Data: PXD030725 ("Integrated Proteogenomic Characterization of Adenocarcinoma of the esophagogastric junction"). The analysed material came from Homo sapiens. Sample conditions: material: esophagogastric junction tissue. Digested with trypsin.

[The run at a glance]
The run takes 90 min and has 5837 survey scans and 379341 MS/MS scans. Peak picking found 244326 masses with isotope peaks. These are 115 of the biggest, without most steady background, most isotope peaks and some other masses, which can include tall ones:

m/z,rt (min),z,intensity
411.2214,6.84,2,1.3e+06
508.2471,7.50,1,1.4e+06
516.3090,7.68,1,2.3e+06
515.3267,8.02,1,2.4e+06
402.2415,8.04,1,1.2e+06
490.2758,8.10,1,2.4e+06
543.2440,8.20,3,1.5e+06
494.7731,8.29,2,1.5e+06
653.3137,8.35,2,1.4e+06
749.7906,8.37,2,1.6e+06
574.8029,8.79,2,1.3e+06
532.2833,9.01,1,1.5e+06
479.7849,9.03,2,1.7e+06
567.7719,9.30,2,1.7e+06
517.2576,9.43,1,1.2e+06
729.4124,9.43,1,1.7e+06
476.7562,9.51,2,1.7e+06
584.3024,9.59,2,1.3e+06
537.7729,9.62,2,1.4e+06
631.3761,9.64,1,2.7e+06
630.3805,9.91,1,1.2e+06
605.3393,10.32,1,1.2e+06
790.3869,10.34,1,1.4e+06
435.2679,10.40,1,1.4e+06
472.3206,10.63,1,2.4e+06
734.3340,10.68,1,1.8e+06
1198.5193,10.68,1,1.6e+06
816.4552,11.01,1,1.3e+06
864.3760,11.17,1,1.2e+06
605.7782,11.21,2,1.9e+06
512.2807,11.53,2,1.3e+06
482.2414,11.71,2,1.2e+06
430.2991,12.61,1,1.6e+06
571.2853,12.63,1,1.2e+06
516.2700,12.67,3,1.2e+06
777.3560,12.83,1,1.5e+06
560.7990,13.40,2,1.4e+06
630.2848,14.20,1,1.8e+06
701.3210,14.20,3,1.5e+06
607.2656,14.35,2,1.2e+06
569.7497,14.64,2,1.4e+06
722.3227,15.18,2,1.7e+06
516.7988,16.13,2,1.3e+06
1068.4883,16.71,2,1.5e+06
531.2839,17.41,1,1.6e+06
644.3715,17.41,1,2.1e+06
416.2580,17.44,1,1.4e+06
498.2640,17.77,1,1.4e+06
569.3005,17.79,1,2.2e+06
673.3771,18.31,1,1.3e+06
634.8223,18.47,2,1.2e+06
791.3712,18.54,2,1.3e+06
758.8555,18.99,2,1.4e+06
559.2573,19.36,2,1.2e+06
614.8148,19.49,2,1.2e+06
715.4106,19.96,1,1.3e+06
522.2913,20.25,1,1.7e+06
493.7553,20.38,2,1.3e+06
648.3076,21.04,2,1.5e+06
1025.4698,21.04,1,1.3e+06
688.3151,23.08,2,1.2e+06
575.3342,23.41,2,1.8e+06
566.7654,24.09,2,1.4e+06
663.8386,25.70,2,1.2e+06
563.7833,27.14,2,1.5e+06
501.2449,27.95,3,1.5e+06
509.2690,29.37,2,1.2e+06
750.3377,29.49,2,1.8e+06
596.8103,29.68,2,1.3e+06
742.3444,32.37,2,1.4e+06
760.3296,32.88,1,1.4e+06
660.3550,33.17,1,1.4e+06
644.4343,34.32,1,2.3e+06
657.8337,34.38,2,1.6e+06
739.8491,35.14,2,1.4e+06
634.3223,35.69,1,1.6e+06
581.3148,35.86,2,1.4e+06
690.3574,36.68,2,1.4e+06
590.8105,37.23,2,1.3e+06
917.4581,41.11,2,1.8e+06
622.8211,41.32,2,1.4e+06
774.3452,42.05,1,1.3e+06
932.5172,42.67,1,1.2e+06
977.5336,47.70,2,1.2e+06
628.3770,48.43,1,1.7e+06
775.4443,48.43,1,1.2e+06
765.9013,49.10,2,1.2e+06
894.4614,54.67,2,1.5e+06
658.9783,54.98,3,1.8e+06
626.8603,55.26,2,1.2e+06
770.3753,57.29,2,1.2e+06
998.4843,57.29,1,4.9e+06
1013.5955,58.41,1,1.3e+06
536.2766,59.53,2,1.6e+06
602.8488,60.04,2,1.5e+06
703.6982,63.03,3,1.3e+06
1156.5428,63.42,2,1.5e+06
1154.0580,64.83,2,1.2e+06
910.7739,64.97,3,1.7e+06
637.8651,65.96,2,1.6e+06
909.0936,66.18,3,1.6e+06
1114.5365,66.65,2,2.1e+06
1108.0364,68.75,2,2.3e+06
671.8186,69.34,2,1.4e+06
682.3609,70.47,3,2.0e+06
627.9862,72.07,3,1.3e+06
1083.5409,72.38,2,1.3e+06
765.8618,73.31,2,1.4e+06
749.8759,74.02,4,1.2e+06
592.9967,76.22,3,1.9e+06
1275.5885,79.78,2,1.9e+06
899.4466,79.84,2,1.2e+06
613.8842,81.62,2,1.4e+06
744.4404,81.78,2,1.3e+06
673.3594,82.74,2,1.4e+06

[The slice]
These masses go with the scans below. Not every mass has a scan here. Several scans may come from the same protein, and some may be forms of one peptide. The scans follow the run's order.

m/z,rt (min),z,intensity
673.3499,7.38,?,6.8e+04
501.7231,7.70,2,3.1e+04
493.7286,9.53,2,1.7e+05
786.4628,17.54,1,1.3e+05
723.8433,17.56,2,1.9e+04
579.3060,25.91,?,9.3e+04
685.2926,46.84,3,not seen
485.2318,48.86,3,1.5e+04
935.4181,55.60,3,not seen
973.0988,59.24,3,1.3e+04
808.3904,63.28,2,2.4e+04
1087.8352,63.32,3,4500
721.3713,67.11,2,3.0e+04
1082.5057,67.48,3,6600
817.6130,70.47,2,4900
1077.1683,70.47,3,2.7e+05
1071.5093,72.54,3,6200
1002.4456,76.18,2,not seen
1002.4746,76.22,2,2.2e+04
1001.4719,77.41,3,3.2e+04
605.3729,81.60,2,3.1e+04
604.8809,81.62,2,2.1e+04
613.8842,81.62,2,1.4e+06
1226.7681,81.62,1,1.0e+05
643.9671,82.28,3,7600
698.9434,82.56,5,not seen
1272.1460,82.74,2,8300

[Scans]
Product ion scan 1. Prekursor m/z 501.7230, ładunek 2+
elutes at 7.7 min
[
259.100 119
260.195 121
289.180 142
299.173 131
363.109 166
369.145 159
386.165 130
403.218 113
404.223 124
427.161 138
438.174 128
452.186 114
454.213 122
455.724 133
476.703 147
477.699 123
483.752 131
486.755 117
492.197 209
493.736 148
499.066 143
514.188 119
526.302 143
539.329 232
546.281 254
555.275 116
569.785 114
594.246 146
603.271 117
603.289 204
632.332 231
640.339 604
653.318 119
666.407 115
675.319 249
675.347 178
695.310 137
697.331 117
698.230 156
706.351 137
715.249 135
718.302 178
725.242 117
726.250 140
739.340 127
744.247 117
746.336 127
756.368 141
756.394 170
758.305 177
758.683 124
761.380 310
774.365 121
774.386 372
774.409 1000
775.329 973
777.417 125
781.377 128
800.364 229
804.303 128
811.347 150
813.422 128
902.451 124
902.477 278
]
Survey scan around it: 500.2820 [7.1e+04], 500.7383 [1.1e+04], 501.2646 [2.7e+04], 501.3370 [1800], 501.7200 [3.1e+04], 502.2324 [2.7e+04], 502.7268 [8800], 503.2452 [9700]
Possible sequences: {"W[Oxidation]C[Carbamidomethyl]NEHLK": "40%"}
Fragment matches: y2 = 260.195; b2 = 363.109; y4 = 526.302; y5 = 640.339; b5-18 = 725.242; y6 = 800.364

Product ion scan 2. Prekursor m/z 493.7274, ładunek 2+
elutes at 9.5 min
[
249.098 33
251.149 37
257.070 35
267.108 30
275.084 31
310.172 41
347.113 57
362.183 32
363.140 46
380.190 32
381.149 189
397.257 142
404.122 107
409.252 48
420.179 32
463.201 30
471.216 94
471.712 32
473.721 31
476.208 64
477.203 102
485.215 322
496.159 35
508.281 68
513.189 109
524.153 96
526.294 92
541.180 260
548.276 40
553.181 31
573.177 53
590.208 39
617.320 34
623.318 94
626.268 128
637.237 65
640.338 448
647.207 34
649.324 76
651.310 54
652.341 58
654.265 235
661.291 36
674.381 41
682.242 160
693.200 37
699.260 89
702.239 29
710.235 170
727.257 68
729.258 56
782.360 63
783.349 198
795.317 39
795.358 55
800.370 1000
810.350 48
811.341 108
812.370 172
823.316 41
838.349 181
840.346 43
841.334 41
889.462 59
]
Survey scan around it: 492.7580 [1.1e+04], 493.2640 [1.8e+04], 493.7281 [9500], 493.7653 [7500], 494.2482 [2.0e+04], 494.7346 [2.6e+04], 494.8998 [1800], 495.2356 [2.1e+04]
Possible sequences: {"WC[Carbamidomethyl]NEHLK": "99%"}
Fragment matches: int EH-18 = 249.098; int HL = 251.149; int EH = 267.108; b2 = 347.113; int EHL-18 = 362.183; int NEH-18 = 363.140; int EHL = 380.190; int NEH = 381.149; y3 = 397.257; int C[Carbamidomethyl]NE = 404.122; parent-17(2+) = 485.215; y4-18 = 508.281; y4 = 526.294; int C[Carbamidomethyl]NEH = 541.180; b4-17 = 573.177; b4 = 590.208; y5-17 = 623.318; y5 = 640.338; a5 = 699.260; b5-17 = 710.235; b5 = 727.257; y6-18 = 782.360; y6-17 = 783.349; y6 = 800.370; b6-17 = 823.316; b6 = 840.346

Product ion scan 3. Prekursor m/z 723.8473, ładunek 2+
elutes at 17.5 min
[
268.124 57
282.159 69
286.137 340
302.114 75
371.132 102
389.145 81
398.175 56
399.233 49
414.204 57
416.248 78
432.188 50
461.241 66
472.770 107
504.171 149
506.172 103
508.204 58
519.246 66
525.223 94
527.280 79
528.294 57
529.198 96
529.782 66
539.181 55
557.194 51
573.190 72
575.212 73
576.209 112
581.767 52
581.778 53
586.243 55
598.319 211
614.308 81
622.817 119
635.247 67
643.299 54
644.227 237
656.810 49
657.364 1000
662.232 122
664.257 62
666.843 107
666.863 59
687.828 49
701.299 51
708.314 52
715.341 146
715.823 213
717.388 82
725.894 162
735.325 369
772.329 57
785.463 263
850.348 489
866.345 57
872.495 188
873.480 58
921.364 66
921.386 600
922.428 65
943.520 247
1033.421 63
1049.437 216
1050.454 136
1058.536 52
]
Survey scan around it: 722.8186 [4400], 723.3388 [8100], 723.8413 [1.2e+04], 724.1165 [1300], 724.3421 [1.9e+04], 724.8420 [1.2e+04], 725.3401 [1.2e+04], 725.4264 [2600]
Possible sequences: {"DSWDASKPVTNAR": "99%"}
Fragment matches: b3-18 = 371.132; b3 = 389.145; y4 = 461.241; b4 = 504.171; y10(2+) = 529.782; b5-18 = 557.194; b5 = 575.212; y11-17(2+) = 614.308; y11(2+) = 622.817; b6-18 = 644.227; y6 = 657.364; b6 = 662.232; parent-17(2+) = 715.341; b7-18 = 772.329; y7 = 785.463; y8 = 872.495; y9 = 943.520

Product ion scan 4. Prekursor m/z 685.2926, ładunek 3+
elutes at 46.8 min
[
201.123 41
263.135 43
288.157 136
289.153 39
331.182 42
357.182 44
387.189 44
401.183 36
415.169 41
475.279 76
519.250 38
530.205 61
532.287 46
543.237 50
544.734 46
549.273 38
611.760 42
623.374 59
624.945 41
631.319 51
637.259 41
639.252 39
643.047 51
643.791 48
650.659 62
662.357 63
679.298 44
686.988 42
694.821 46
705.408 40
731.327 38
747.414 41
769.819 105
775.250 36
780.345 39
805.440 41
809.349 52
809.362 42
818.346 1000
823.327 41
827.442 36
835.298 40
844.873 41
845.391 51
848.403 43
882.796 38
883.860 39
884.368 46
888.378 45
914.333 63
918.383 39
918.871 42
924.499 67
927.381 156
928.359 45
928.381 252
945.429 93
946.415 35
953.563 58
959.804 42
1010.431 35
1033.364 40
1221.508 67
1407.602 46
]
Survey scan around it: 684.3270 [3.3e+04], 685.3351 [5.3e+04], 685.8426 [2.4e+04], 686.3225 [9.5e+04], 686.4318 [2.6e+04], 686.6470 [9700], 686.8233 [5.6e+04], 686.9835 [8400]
Possible sequences: {"SISMPMWDEEEDEEAKK": "99%"}
Fragment matches: b2 = 201.123; b3 = 288.157; b4-18 = 401.183; y4 = 475.279; int PMWD = 530.205; y9-18(2+) = 544.734; parent-18(3+) = 679.298; y12(2+) = 769.819; y13-18(2+) = 809.349; y13(2+) = 818.346; y7 = 848.403; y14(2+) = 883.860; y14(2+) 13C = 884.368; y15-18(2+) = 918.383; y15-17(2+) = 918.871; y15(2+) = 927.381; y10 = 1221.508; y11 = 1407.602

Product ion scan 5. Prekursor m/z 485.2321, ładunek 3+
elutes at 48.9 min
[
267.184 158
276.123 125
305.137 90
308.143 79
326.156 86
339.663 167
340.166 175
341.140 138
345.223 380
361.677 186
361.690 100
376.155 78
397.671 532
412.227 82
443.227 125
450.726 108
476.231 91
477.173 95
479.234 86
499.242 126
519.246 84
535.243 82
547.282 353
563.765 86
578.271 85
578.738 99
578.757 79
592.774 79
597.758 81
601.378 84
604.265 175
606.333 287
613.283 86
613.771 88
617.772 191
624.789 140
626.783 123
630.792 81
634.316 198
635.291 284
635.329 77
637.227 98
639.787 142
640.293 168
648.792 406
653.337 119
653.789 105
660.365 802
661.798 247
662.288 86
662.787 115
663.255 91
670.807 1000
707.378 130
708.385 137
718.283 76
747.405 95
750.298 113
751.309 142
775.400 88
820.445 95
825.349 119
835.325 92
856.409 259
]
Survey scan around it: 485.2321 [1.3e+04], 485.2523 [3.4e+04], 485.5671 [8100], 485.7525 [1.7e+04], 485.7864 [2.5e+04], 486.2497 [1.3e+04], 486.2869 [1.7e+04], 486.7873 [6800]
Possible sequences: {"IANLQTDLSDGLR + a calcium ion in place of two protons (+37.947 Da) (site open)": "90%"}
Fragment matches: y3 = 345.223; y4-17 = 443.227; parent-18(3+) = 479.234; y5 = 547.282; y10(2+) = 578.271; y11(2+) = 635.291; y6 = 660.365; y12-18(2+) = 661.798; y12-17(2+) = 662.288; y12-17(2+) 13C = 662.787; y12(2+) = 670.807

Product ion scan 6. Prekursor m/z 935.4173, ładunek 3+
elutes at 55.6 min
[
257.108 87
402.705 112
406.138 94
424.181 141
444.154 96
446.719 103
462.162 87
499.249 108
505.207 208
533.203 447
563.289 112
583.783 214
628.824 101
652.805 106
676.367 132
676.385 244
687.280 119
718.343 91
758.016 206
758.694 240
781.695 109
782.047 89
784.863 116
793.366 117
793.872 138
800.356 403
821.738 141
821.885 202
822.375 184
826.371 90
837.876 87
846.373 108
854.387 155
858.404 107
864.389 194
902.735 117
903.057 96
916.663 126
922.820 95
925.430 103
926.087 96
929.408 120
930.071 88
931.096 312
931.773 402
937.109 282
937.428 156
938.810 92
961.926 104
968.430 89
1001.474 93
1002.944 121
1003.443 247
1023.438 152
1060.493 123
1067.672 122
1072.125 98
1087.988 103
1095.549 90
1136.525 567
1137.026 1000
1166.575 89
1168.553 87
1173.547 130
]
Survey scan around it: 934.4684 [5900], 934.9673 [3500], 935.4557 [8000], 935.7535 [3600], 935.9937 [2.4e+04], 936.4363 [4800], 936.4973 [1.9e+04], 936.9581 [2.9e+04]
Possible sequences: {"VDSC[Carbamidomethyl]APGLC[Carbamidomethyl]PDWDSWDASKPVTNAR": "60%"}
Fragment matches: b4-18 = 444.154; b4 = 462.162; a5 = 505.207; b5 = 533.203; b7 = 687.280; b8 = 800.356; parent-18(3+) = 929.408; y17(2+) = 1002.944; y17(2+) 13C = 1003.443; y19(2+) = 1087.988; y20(2+) = 1136.525; y20(2+) 13C = 1137.026

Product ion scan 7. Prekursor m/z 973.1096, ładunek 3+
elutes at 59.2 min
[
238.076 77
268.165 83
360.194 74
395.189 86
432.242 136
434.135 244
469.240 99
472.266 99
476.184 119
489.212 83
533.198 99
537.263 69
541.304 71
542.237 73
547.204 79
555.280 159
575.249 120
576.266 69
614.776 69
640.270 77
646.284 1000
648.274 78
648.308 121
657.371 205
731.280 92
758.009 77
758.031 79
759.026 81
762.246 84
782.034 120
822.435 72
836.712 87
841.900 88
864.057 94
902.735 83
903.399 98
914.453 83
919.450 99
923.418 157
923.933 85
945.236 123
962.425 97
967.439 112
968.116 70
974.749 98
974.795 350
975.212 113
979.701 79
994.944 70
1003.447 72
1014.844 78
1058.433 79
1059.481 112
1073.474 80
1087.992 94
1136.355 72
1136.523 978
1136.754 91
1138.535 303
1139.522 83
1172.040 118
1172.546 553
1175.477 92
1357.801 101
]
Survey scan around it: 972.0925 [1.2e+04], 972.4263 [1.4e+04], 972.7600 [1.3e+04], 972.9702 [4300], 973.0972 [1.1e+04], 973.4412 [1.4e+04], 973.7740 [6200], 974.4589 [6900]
Possible sequences: {"LVDSC[Carbamidomethyl]APGLC[Carbamidomethyl]PDWDSWDASKPVTNAR": "90%"}
Fragment matches: int PGL = 268.165; y3 = 360.194; int DSC[Carbamidomethyl]A = 434.135; y9(2+) = 472.266; b5 = 575.249; int PGLC[Carbamidomethyl]PD = 640.270; b6 = 646.284; y6 = 657.371; parent-17(3+) = 967.439; y18(2+) = 1059.481; b10 = 1073.474; y19(2+) = 1087.992; y20(2+) = 1136.523; y21(2+) = 1172.040

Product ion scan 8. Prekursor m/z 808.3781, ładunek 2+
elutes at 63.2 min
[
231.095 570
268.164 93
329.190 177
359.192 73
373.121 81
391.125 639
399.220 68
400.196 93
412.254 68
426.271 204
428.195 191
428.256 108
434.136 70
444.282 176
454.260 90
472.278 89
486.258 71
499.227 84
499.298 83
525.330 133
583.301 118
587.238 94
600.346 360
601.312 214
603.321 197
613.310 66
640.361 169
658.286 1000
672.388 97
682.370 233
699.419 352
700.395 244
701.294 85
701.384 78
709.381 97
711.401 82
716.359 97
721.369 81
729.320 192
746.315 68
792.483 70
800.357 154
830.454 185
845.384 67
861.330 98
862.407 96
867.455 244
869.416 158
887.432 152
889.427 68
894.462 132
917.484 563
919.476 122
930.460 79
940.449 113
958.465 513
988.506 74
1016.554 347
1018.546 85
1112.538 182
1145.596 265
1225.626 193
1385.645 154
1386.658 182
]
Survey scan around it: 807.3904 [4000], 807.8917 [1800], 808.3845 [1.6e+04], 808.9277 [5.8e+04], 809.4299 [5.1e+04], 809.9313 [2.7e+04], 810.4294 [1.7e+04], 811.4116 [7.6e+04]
Possible sequences: {"ALGALVDSC[Carbamidomethyl]APGLC[Carbamidomethyl]PD": "99%"}
Fragment matches: y2 = 231.095; int PGL = 268.164; y3-18 = 373.121; y3 = 391.125; int ALVD = 399.220; b5 = 426.271; int PGLC[Carbamidomethyl] = 428.195; b6 = 525.330; b7 = 640.361; y6 = 658.286; b8-18 = 709.381; y7 = 729.320; b9-18 = 869.416; b9 = 887.432; b10-18 = 940.449; b10 = 958.465; b12 = 1112.538; b13 = 1225.626; b14 = 1385.645; b14 13C = 1386.658

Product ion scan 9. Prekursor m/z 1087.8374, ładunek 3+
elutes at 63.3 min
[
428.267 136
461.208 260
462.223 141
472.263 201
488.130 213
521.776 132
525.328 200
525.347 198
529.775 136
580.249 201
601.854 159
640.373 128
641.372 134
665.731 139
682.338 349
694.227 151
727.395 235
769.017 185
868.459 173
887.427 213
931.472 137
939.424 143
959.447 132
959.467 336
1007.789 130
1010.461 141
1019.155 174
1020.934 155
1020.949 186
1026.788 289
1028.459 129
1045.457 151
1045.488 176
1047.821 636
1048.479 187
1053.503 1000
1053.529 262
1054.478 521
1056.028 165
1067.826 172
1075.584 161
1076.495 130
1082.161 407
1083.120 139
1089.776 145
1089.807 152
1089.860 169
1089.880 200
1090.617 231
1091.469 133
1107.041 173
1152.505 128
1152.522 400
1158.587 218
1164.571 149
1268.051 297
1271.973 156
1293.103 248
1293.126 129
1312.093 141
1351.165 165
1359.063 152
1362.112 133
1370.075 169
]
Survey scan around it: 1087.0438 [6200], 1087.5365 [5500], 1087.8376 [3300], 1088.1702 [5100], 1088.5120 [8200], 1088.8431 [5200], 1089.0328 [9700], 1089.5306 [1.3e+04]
Possible sequences: {"ALGALVDSC[Carbamidomethyl]APGLC[Carbamidomethyl]PDWDSW[Dioxidation]DASKPVTNAR": "20%", "ALGALVDSC[Carbamidomethyl]APGLC[Carbamidomethyl]PDW[Dioxidation]DSWDASKPVTNAR": "5%"}
Fragment matches (first sequence): y9(2+) = 472.263; b6 = 525.347; y10(2+) = 529.775; b7 = 640.373; y12(2+) = 682.338; b8 = 727.395; b9 = 887.427; parent-17(3+) = 1082.161; y20(2+) = 1152.522; y22(2+) = 1268.051

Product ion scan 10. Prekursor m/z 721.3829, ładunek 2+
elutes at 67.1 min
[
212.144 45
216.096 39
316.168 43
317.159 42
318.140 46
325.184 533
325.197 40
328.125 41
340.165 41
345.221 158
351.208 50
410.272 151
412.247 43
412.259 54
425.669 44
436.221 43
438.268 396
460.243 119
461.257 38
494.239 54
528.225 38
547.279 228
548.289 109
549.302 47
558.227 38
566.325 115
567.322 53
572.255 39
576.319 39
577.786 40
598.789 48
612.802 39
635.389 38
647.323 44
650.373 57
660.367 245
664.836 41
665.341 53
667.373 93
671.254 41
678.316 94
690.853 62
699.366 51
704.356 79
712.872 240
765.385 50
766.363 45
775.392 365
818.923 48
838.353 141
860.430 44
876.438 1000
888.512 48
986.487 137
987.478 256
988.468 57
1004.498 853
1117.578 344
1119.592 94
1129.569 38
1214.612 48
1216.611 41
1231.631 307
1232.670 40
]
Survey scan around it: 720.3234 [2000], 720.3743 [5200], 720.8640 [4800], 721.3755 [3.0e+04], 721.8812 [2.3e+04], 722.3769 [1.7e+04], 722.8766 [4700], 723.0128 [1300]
Against scan 5, this peptide measures about 11.92 Da lighter. The peaks in common include that scan's y3, y5 and y6.
Possible sequences: {"[Delta:H(2)C(2)]-IANLQTDLSDGLR": "85%"}
Fragment matches: b3 = 325.184; y3 = 345.221; a4 = 410.272; b4 = 438.268; y4 = 460.243; y9-17(2+) = 494.239; y5 = 547.279; b5-17 = 549.302; b5 = 566.325; y6 = 660.367; b6 = 667.373; parent-17(2+) = 712.872; b7-17 = 765.385; y7 = 775.392; y8 = 876.438; y9-18 = 986.487; y9-17 = 987.478; y9 = 1004.498; y10 = 1117.578; y11-17 = 1214.612; y11 = 1231.631

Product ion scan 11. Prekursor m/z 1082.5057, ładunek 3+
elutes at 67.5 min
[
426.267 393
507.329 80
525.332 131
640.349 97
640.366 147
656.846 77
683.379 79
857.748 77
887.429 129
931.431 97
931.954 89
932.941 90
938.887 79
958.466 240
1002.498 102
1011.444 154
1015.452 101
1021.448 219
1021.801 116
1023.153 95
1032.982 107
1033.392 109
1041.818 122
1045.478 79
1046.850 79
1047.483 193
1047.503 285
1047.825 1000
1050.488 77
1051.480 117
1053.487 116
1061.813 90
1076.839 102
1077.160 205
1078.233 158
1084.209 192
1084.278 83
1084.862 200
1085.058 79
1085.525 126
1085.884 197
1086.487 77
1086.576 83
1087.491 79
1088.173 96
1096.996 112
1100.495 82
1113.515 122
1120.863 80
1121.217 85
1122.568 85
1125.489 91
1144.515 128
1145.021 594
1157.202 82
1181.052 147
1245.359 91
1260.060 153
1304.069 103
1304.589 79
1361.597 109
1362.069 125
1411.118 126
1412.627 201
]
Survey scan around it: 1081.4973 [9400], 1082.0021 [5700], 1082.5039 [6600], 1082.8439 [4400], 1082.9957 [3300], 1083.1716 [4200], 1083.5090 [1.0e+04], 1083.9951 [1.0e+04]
Possible sequences: {"ALGALVDSC[Carbamidomethyl]AP[Oxidation]GLC[Carbamidomethyl]PDWDSWDASKPVTNAR": "25%"}
Fragment matches: b5 = 426.267; b6-18 = 507.329; b6 = 525.332; y6-17 = 640.349; b7 = 640.366; b9 = 887.429; b10 = 958.466; y18-18(2+) = 1050.488; b11-18 = 1053.487; parent-17(3+) = 1076.839; y20(2+) = 1144.515; y22(2+) = 1260.060

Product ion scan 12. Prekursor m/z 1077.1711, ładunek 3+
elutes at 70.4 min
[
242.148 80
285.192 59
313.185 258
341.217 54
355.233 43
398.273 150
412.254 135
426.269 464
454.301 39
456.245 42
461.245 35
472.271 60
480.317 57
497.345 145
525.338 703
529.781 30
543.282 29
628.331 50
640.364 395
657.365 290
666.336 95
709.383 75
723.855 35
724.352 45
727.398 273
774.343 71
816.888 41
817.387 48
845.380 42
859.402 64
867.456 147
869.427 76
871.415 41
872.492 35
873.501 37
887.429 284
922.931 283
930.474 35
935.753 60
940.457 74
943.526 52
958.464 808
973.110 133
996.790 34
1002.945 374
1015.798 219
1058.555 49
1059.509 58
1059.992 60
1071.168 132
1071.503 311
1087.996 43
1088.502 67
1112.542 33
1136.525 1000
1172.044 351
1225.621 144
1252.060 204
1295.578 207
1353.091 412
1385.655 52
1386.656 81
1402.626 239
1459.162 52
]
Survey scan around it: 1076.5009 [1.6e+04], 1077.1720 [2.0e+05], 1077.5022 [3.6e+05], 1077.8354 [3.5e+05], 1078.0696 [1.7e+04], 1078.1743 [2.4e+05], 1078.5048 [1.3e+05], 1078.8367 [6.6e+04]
Compared with scan 7, the neutral mass is about 312.18 Da heavier. The peaks in common include that scan's y6, y9(2+), y19(2+), y20(2+) and y21(2+). Moved by the same mass: scan 7's b5 to 887.429 (b9 here), b6 to 958.464 (b10 here), b10 to 1385.655 (b14 here).
Possible sequences: {"ALGALVDSC[Carbamidomethyl]APGLC[Carbamidomethyl]PDWDSWDASKPVTNAR": "99%"}
Fragment matches: b3 = 242.148; a4 = 285.192; b4 = 313.185; int GALV = 341.217; int LGAL = 355.233; a5 = 398.273; int SKPV = 412.254; b5 = 426.269; y4 = 461.245; y9(2+) = 472.271; a6 = 497.345; b6 = 525.338; y10(2+) = 529.781; y5-17 = 543.282; b7 = 640.364; y6 = 657.365; y12(2+) = 666.336; b8-18 = 709.383; y13(2+) = 723.855; y13(2+) 13C = 724.352; b8 = 727.398; y14(2+) = 816.888; y14(2+) 13C = 817.387; b9-18 = 869.427; y8 = 872.492; y8 13C = 873.501; b9 = 887.429; y16(2+) = 922.931; a10 = 930.474; b10-18 = 940.457; y9 = 943.526; b10 = 958.464; y27(3+) = 996.790; y17(2+) = 1002.945; y28(3+) = 1015.798; y10 = 1058.555; parent-18(3+) = 1071.168; parent-17(3+) = 1071.503; y19(2+) = 1087.996; y19(2+) 13C = 1088.502; b12 = 1112.542; y20(2+) = 1136.525; y21(2+) = 1172.044; b13 = 1225.621; y22(2+) = 1252.060; y23(2+) = 1295.578; y24(2+) = 1353.091; b14 = 1385.655; b14 13C = 1386.656; y25(2+) = 1402.626; y26(2+) = 1459.162

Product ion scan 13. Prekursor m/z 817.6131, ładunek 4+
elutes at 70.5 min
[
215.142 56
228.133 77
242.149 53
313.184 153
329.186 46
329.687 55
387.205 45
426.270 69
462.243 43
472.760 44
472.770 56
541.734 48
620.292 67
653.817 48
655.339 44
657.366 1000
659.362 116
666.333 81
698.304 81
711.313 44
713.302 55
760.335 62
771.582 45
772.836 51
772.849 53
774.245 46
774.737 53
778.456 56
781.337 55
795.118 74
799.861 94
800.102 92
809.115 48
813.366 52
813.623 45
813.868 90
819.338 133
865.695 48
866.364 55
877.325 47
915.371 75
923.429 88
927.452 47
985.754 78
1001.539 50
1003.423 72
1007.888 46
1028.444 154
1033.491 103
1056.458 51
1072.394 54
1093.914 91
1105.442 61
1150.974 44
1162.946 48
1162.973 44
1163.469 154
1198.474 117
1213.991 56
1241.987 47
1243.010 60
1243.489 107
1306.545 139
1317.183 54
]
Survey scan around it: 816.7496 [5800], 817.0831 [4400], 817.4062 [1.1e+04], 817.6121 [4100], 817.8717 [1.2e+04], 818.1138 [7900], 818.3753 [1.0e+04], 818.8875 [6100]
Possible sequences: {"ALGALVDSC[Carbamidomethyl]APGLC[Carbamidomethyl]PDWDSWDASKPVTNAR with a potassium ion in place of a proton (+37.956 Da) (unlocalised)": "40%"}
Fragment matches: b3 = 242.149; b4 = 313.184; y6(2+) = 329.186; b5 = 426.270; y6 = 657.366; y12(2+) = 666.333; y28(4+) = 771.582; y29(4+) = 799.861; parent-17(4+) = 813.366; parent-17(4+) 13C = 813.623; parent-17(4+) 13C2 = 813.868; y26(3+) = 985.754; y28(3+) = 1028.444

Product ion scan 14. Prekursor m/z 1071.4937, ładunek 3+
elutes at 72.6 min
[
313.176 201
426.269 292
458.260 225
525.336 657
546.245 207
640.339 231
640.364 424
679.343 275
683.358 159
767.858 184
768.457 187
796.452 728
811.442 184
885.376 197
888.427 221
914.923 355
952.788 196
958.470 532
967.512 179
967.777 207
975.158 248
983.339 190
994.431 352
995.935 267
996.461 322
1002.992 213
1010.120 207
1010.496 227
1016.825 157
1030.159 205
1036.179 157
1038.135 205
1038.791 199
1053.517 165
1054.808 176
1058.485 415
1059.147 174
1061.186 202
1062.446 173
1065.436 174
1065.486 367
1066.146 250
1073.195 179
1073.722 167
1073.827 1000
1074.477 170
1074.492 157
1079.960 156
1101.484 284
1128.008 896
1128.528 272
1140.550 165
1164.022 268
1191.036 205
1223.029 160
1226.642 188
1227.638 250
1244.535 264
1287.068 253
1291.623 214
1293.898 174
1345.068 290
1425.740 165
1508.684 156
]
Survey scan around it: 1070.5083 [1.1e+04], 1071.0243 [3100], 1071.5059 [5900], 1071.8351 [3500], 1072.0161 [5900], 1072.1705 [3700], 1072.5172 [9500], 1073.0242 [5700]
Possible sequences: {"ALGALVDSC[Carbamidomethyl]APGLC[Carbamidomethyl]PDWDSWDASKPVTN[Ammonia-loss]AR": "35%"}
Fragment matches: b5 = 426.269; b6 = 525.336; y6 = 640.339; b7 = 640.364; b10 = 958.470; y17(2+) = 994.431; y28(3+) = 1010.120; parent-18(3+) = 1065.486; y20(2+) = 1128.008; b24(2+) = 1287.068

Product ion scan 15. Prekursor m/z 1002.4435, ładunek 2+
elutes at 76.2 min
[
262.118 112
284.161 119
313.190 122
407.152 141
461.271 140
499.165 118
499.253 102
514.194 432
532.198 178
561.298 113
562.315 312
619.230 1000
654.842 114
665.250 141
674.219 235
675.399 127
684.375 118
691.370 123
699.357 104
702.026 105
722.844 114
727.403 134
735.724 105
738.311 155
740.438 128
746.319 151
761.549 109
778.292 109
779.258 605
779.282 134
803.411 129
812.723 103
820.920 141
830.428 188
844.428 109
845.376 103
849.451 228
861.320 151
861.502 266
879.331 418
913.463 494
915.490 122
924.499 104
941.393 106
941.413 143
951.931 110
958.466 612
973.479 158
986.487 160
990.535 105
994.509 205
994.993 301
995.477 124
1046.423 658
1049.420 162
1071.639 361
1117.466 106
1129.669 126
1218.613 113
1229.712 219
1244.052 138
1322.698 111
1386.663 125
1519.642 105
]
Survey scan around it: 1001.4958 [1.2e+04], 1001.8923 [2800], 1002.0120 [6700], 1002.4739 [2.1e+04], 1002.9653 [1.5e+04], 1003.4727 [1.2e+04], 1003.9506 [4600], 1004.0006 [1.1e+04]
Against scan 8, the neutral mass is about 388.13 Da heavier. Recurring here: scan 8's b10. Moved by the same mass: scan 8's y2 to 619.230 (y5 here), y3 to 779.258 (y6 here), y6 to 1046.423 (y9 here), y7 to 1117.466 (y10 here).
Possible sequences: {"ALGALVDSC[Carbamidomethyl]APGLC[Carbamidomethyl]PDWDS": "85%"}
Fragment matches: b4 = 313.190; y3 = 407.152; int PDWD = 514.194; y5 = 619.230; b8 = 727.403; y6 = 779.258; b10 = 958.466; y9 = 1046.423; y10 = 1117.466

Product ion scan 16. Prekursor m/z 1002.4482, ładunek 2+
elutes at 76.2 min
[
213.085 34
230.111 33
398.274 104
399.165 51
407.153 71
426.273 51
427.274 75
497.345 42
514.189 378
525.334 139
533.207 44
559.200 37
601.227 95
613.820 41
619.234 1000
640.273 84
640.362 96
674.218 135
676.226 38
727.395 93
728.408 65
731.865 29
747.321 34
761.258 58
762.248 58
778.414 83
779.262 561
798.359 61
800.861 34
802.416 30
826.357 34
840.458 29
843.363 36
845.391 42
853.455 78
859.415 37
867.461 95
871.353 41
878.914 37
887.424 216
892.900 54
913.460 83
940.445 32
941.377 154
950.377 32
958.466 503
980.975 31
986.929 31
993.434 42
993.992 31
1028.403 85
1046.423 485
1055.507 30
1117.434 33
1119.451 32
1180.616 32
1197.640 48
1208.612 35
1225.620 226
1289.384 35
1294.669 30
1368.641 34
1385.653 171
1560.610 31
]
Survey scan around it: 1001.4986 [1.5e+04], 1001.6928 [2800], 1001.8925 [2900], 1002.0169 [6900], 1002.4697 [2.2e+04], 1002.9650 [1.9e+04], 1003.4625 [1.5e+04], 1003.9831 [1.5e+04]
The same precursor as scan 15 and at about the same time. Recurring here: that scan's b8, b10, y3, y5, y6 and y9.
Possible sequences: {"ALGALVDSC[Carbamidomethyl]APGLC[Carbamidomethyl]PDWDS": "99%"}
Fragment matches: int PD = 213.085; a5 = 398.274; int PDW = 399.165; y3 = 407.153; b5 = 426.273; a6 = 497.345; int PDWD = 514.189; b6 = 525.334; y5-18 = 601.227; y5 = 619.234; int PGLC[Carbamidomethyl]PD = 640.273; b7 = 640.362; b8 = 727.395; y6-18 = 761.258; y6 = 779.262; b9 = 887.424; b10-18 = 940.445; b10 = 958.466; parent-18(2+) = 993.434; y9-18 = 1028.403; y9 = 1046.423; b11 = 1055.507; b13 = 1225.620; b14 = 1385.653; y14-18 = 1560.610

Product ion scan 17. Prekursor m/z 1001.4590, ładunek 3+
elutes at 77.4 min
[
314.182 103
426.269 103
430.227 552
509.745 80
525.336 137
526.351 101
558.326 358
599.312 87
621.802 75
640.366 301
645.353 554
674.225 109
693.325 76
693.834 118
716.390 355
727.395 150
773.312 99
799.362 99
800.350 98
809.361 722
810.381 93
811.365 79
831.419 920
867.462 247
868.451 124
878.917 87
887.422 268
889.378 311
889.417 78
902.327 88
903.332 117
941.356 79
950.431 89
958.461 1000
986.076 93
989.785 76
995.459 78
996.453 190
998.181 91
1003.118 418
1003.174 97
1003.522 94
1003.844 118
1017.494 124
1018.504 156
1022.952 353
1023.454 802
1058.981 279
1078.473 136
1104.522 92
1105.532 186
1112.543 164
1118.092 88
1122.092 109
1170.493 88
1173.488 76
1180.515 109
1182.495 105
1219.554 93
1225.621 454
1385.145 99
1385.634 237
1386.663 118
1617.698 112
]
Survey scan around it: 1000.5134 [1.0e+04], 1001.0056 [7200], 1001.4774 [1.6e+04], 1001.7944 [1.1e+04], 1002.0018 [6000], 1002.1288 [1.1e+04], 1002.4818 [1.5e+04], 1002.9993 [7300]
Relative to scan 12, the neutral mass is about 227.14 Da lighter. The peaks in common include that scan's b6, b7, b8, b9, b10, b12, b13 and b14. Shifted by that mass, divided by the ion's charge: scan 12's y6 to 430.227 (y4 here), y8 to 645.353 (y6 here), y9 to 716.390 (y7 here), y10 to 831.419 (y8 here), y16(2+) to 809.361 (y14(2+) here).
Possible sequences: {"ALGALVDSC[Carbamidomethyl]APGLC[Carbamidomethyl]PDWDSWDASKPVTN": "99%"}
Fragment matches: b5 = 426.269; y4 = 430.227; b6 = 525.336; y5 = 558.326; b7 = 640.366; y6 = 645.353; y7 = 716.390; b8 = 727.395; y14-18(2+) = 800.350; y14(2+) = 809.361; y8 = 831.419; b9 = 887.422; y15(2+) = 889.378; b10 = 958.461; parent-18(3+) = 995.459; y9 = 1017.494; y9 13C = 1018.504; y18(2+) = 1022.952; y18(2+) 13C = 1023.454; y10 = 1104.522; b12 = 1112.543; y21-17(2+) = 1173.488; y11 = 1219.554; b13 = 1225.621; b26(2+) = 1385.145; b14 = 1385.634; y14 = 1617.698

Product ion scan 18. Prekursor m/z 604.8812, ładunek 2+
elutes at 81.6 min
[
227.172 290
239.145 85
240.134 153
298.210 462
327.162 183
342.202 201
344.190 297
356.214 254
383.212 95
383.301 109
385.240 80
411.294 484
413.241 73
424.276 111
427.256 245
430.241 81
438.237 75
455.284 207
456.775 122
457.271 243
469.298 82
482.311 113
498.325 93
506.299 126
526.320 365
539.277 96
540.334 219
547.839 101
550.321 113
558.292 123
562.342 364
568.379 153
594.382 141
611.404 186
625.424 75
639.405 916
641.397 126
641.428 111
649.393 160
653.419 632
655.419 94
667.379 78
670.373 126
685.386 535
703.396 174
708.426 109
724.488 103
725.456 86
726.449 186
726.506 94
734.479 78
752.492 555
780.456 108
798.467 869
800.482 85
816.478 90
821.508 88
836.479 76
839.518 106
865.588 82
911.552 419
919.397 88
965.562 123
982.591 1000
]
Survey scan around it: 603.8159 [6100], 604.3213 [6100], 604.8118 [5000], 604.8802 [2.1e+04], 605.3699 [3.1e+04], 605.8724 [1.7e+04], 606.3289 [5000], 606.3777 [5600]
Possible sequences: {"LIALLEVLS[Dehydrated]QK": "65%"}
Fragment matches: b2 = 227.172; b3 = 298.210; y3-17 = 327.162; int LEV = 342.202; y3 = 344.190; int LLE = 356.214; a4 = 383.301; b4 = 411.294; int LLEV = 455.284; y4 = 457.271; a6 = 625.424; b6 = 653.419; y6-18 = 667.379; y6 = 685.386; a7 = 724.488; b7-18 = 734.479; b7 = 752.492; y7-18 = 780.456; y7 = 798.467; b8 = 865.588; y8 = 911.552; y9-17 = 965.562; y9 = 982.591

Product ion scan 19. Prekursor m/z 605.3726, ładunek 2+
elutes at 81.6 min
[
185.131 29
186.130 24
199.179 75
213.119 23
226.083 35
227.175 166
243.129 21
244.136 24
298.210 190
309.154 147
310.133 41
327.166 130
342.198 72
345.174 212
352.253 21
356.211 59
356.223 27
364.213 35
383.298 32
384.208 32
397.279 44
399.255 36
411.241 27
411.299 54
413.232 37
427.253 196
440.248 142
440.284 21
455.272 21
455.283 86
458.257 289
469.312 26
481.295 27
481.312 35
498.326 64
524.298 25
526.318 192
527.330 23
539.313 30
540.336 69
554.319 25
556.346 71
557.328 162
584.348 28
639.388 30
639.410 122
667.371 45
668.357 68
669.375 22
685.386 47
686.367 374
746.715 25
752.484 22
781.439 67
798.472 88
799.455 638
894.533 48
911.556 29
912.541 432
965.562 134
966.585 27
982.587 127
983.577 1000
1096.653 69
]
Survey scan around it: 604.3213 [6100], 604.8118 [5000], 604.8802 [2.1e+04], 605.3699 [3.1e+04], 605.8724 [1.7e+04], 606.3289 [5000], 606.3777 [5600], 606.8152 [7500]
Possible sequences: {"LIALLEVLSQ[Ammonia-loss]K": "75%"}
Fragment matches: a2 = 199.179; b2 = 227.175; b3 = 298.210; y3-18 = 327.166; int LEV = 342.198; y3 = 345.174; a4 = 383.298; b4 = 411.299; int ALLE = 427.253; y4-18 = 440.248; int LLEV = 455.283; y4 = 458.257; y5-18 = 539.313; y5 = 557.328; y6-18 = 668.357; y6 = 686.367; b7 = 752.484; y7-18 = 781.439; y7 = 799.455; y8-18 = 894.533; y8 = 912.541; y9-18 = 965.562; y9 = 983.577; y10 = 1096.653

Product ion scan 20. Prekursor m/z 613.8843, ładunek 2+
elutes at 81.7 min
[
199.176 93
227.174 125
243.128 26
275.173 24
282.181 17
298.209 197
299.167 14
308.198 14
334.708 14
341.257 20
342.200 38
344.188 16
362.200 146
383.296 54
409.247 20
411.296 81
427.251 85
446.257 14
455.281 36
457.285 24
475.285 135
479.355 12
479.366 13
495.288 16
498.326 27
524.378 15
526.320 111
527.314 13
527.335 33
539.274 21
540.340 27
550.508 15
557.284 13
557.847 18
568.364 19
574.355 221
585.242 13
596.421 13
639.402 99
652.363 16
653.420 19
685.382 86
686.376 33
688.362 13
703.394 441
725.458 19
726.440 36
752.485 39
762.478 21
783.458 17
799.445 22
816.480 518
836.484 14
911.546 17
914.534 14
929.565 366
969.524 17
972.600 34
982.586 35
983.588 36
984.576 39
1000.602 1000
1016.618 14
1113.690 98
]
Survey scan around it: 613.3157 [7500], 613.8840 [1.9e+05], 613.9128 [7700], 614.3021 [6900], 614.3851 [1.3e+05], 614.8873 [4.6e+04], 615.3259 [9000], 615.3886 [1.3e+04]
Possible sequences: {"LIALLEVLSQK": "99%"}
Fragment matches: b2 = 227.174; y2 = 275.173; b3 = 298.209; int LEV = 342.200; y3-18 = 344.188; y3 = 362.200; b4 = 411.296; int ALLE = 427.251; int LLEV = 455.281; y4-18 = 457.285; y4 = 475.285; b5 = 524.378; y5 = 574.355; b6 = 653.420; y6-18 = 685.382; y6-17 = 686.376; y6 = 703.394; b7 = 752.485; y7-17 = 799.445; y7 = 816.480; y8-18 = 911.546; y8 = 929.565; y9-18 = 982.586; y9-17 = 983.588; y9 = 1000.602; y10 = 1113.690

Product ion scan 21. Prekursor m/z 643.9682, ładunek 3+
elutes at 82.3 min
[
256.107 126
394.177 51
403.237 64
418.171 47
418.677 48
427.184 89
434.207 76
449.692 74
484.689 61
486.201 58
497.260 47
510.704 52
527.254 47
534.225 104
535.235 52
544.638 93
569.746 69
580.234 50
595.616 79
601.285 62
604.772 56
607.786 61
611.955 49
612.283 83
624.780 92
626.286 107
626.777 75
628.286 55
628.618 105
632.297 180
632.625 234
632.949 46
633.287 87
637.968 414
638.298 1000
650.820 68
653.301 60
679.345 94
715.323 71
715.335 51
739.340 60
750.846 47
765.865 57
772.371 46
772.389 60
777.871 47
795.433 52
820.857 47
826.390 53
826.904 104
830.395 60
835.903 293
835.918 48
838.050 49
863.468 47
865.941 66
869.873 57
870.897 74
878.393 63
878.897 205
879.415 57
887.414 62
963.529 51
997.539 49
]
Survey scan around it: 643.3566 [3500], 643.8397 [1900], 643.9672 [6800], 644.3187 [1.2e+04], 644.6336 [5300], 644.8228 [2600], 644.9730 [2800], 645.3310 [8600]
Possible sequences: unassigned

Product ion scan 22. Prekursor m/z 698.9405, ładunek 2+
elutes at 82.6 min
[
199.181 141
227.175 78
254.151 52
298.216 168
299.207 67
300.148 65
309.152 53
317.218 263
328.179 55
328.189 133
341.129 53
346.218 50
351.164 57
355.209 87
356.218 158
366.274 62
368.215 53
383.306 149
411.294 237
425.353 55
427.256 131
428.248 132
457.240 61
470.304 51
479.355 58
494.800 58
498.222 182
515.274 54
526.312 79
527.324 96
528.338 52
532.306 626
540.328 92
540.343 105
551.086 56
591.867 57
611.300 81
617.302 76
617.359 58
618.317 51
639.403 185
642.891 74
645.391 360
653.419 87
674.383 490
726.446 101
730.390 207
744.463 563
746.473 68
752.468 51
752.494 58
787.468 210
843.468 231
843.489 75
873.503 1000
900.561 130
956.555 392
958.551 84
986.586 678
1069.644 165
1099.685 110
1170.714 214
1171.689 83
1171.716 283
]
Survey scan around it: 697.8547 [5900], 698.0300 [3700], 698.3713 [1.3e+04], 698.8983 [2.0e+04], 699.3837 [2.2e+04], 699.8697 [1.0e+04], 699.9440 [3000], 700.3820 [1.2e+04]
Against scan 20, this peptide measures about 170.11 Da heavier. The peaks in common include scan 20's b2, b3, b4, b6 and b7. Moved by the same mass: that scan's y3 to 532.306 (y4 here), y4 to 645.391 (y5 here), y5 to 744.463 (y6 here), y6 to 873.503 (y7 here), y7 to 986.586 (y8 here).
Possible sequences: {"LIALLEVLSQK[Acetyl]K": "85%"}
Fragment matches: a2 = 199.181; b2 = 227.175; b3 = 298.216; y2-18 = 299.207; y2 = 317.218; int LLE = 356.218; b4 = 411.294; int ALLE = 427.256; y3-17 = 428.248; y4-17 = 515.274; y4 = 532.306; y5 = 645.391; b6 = 653.419; y6-18 = 726.446; y6 = 744.463; b7 = 752.494; y7 = 873.503; y8 = 986.586; y9 = 1099.685; y10 = 1170.714; y10 13C = 1171.716

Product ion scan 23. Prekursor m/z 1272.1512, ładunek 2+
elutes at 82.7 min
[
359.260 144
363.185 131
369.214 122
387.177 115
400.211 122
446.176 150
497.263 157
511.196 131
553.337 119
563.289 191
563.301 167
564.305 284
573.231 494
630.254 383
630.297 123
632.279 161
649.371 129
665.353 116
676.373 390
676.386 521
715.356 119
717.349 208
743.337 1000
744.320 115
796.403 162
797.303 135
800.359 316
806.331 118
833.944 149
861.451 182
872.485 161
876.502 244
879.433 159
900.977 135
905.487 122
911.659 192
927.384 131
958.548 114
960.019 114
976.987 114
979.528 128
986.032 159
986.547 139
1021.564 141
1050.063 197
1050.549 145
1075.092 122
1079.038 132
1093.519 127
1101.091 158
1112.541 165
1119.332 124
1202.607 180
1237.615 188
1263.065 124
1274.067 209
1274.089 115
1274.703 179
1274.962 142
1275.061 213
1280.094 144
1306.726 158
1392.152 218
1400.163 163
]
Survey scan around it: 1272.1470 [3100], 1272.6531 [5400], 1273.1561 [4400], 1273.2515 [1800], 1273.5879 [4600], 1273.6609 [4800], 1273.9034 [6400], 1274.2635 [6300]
Possible sequences: {"C[Pyro-carbamidomethyl]TVTGAGIGPTIQIGEETVITVDTK": "35%"}
Fragment matches: y3 = 363.185; int IGPT = 369.214; y5 = 563.301; b6 = 573.231; b7 = 630.254; y6 = 676.386; b8 = 743.337; b9 = 800.359; y8 = 876.502; y17(2+) = 900.977; y19(2+) = 986.032; y21(2+) = 1050.063

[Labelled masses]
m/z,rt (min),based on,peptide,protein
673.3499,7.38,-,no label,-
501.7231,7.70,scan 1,W[Oxidation]C[Carbamidomethyl]NEHLK (only a guess),"FLNA (or a close relative), if the peptide is right"
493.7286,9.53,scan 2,WC[Carbamidomethyl]NEHLK,FLNA (or a close relative)
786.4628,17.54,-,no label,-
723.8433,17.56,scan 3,DSWDASKPVTNAR,FLNA
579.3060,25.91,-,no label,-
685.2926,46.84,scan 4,SISMPMWDEEEDEEAKK,FLNA
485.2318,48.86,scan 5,"IANLQTDLSDGLR, carrying a calcium ion in place of two protons (+37.947 Da) at an undetermined site",FLNA
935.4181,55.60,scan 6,VDSC[Carbamidomethyl]APGLC[Carbamidomethyl]PDWDSWDASKPVTNAR (uncertain),"FLNA, if the peptide is right"
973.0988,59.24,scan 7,LVDSC[Carbamidomethyl]APGLC[Carbamidomethyl]PDWDSWDASKPVTNAR,FLNA
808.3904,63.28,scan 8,ALGALVDSC[Carbamidomethyl]APGLC[Carbamidomethyl]PD,FLNA (or a close relative)
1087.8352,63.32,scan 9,ALGALVDSC[Carbamidomethyl]APGLC[Carbamidomethyl]PDWDSW[Dioxidation]DASKPVTNAR (only a guess),"FLNA, if the peptide is right"
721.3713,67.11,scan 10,[Delta:H(2)C(2)]-IANLQTDLSDGLR,FLNA
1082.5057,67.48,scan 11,ALGALVDSC[Carbamidomethyl]AP[Oxidation]GLC[Carbamidomethyl]PDWDSWDASKPVTNAR (only a guess),"FLNA, if the peptide is right"
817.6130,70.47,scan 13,ALGALVDSC[Carbamidomethyl]APGLC[Carbamidomethyl]PDWDSWDASKPVTNAR + a potassium ion in place of a proton (+37.956 Da) (site open) (only a guess),"FLNA, if the peptide is right"
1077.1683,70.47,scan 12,ALGALVDSC[Carbamidomethyl]APGLC[Carbamidomethyl]PDWDSWDASKPVTNAR,FLNA
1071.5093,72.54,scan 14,ALGALVDSC[Carbamidomethyl]APGLC[Carbamidomethyl]PDWDSWDASKPVTN[Ammonia-loss]AR (only a guess),"FLNA, if the peptide is right"
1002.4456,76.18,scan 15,ALGALVDSC[Carbamidomethyl]APGLC[Carbamidomethyl]PDWDS,FLNA
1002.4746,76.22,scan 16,ALGALVDSC[Carbamidomethyl]APGLC[Carbamidomethyl]PDWDS,FLNA
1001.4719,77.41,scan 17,ALGALVDSC[Carbamidomethyl]APGLC[Carbamidomethyl]PDWDSWDASKPVTN,FLNA
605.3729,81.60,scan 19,LIALLEVLSQ[Ammonia-loss]K (uncertain),"FLNA (or a close relative), if the peptide is right"
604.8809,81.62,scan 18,LIALLEVLS[Dehydrated]QK (uncertain),"FLNA (or a close relative), if the peptide is right"
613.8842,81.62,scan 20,LIALLEVLSQK,FLNA (or a close relative)
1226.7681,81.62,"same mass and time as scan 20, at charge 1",LIALLEVLSQK,FLNA (or a close relative)
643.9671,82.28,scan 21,no label,-
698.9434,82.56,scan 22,LIALLEVLSQK[Acetyl]K,FLNA
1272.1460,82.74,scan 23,C[Pyro-carbamidomethyl]TVTGAGIGPTIQIGEETVITVDTK (only a guess),"a variant or close relative of FLNA, if the peptide is right"

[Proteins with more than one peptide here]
- Scans 2, 3, 4, 5, 7, 8, 10, 12, 15, 16, 17, 20 and 22: 11 peptides of Filamin-A (FLNA, P21333). These scans cover residues 52-58, 64-88, 149-165 and 197-226 of its 2647 residues. 3 of the peptides could also come from a close relative. Scans 1, 6, 9, 11, 13, 14, 18, 19 and 23 may belong here too.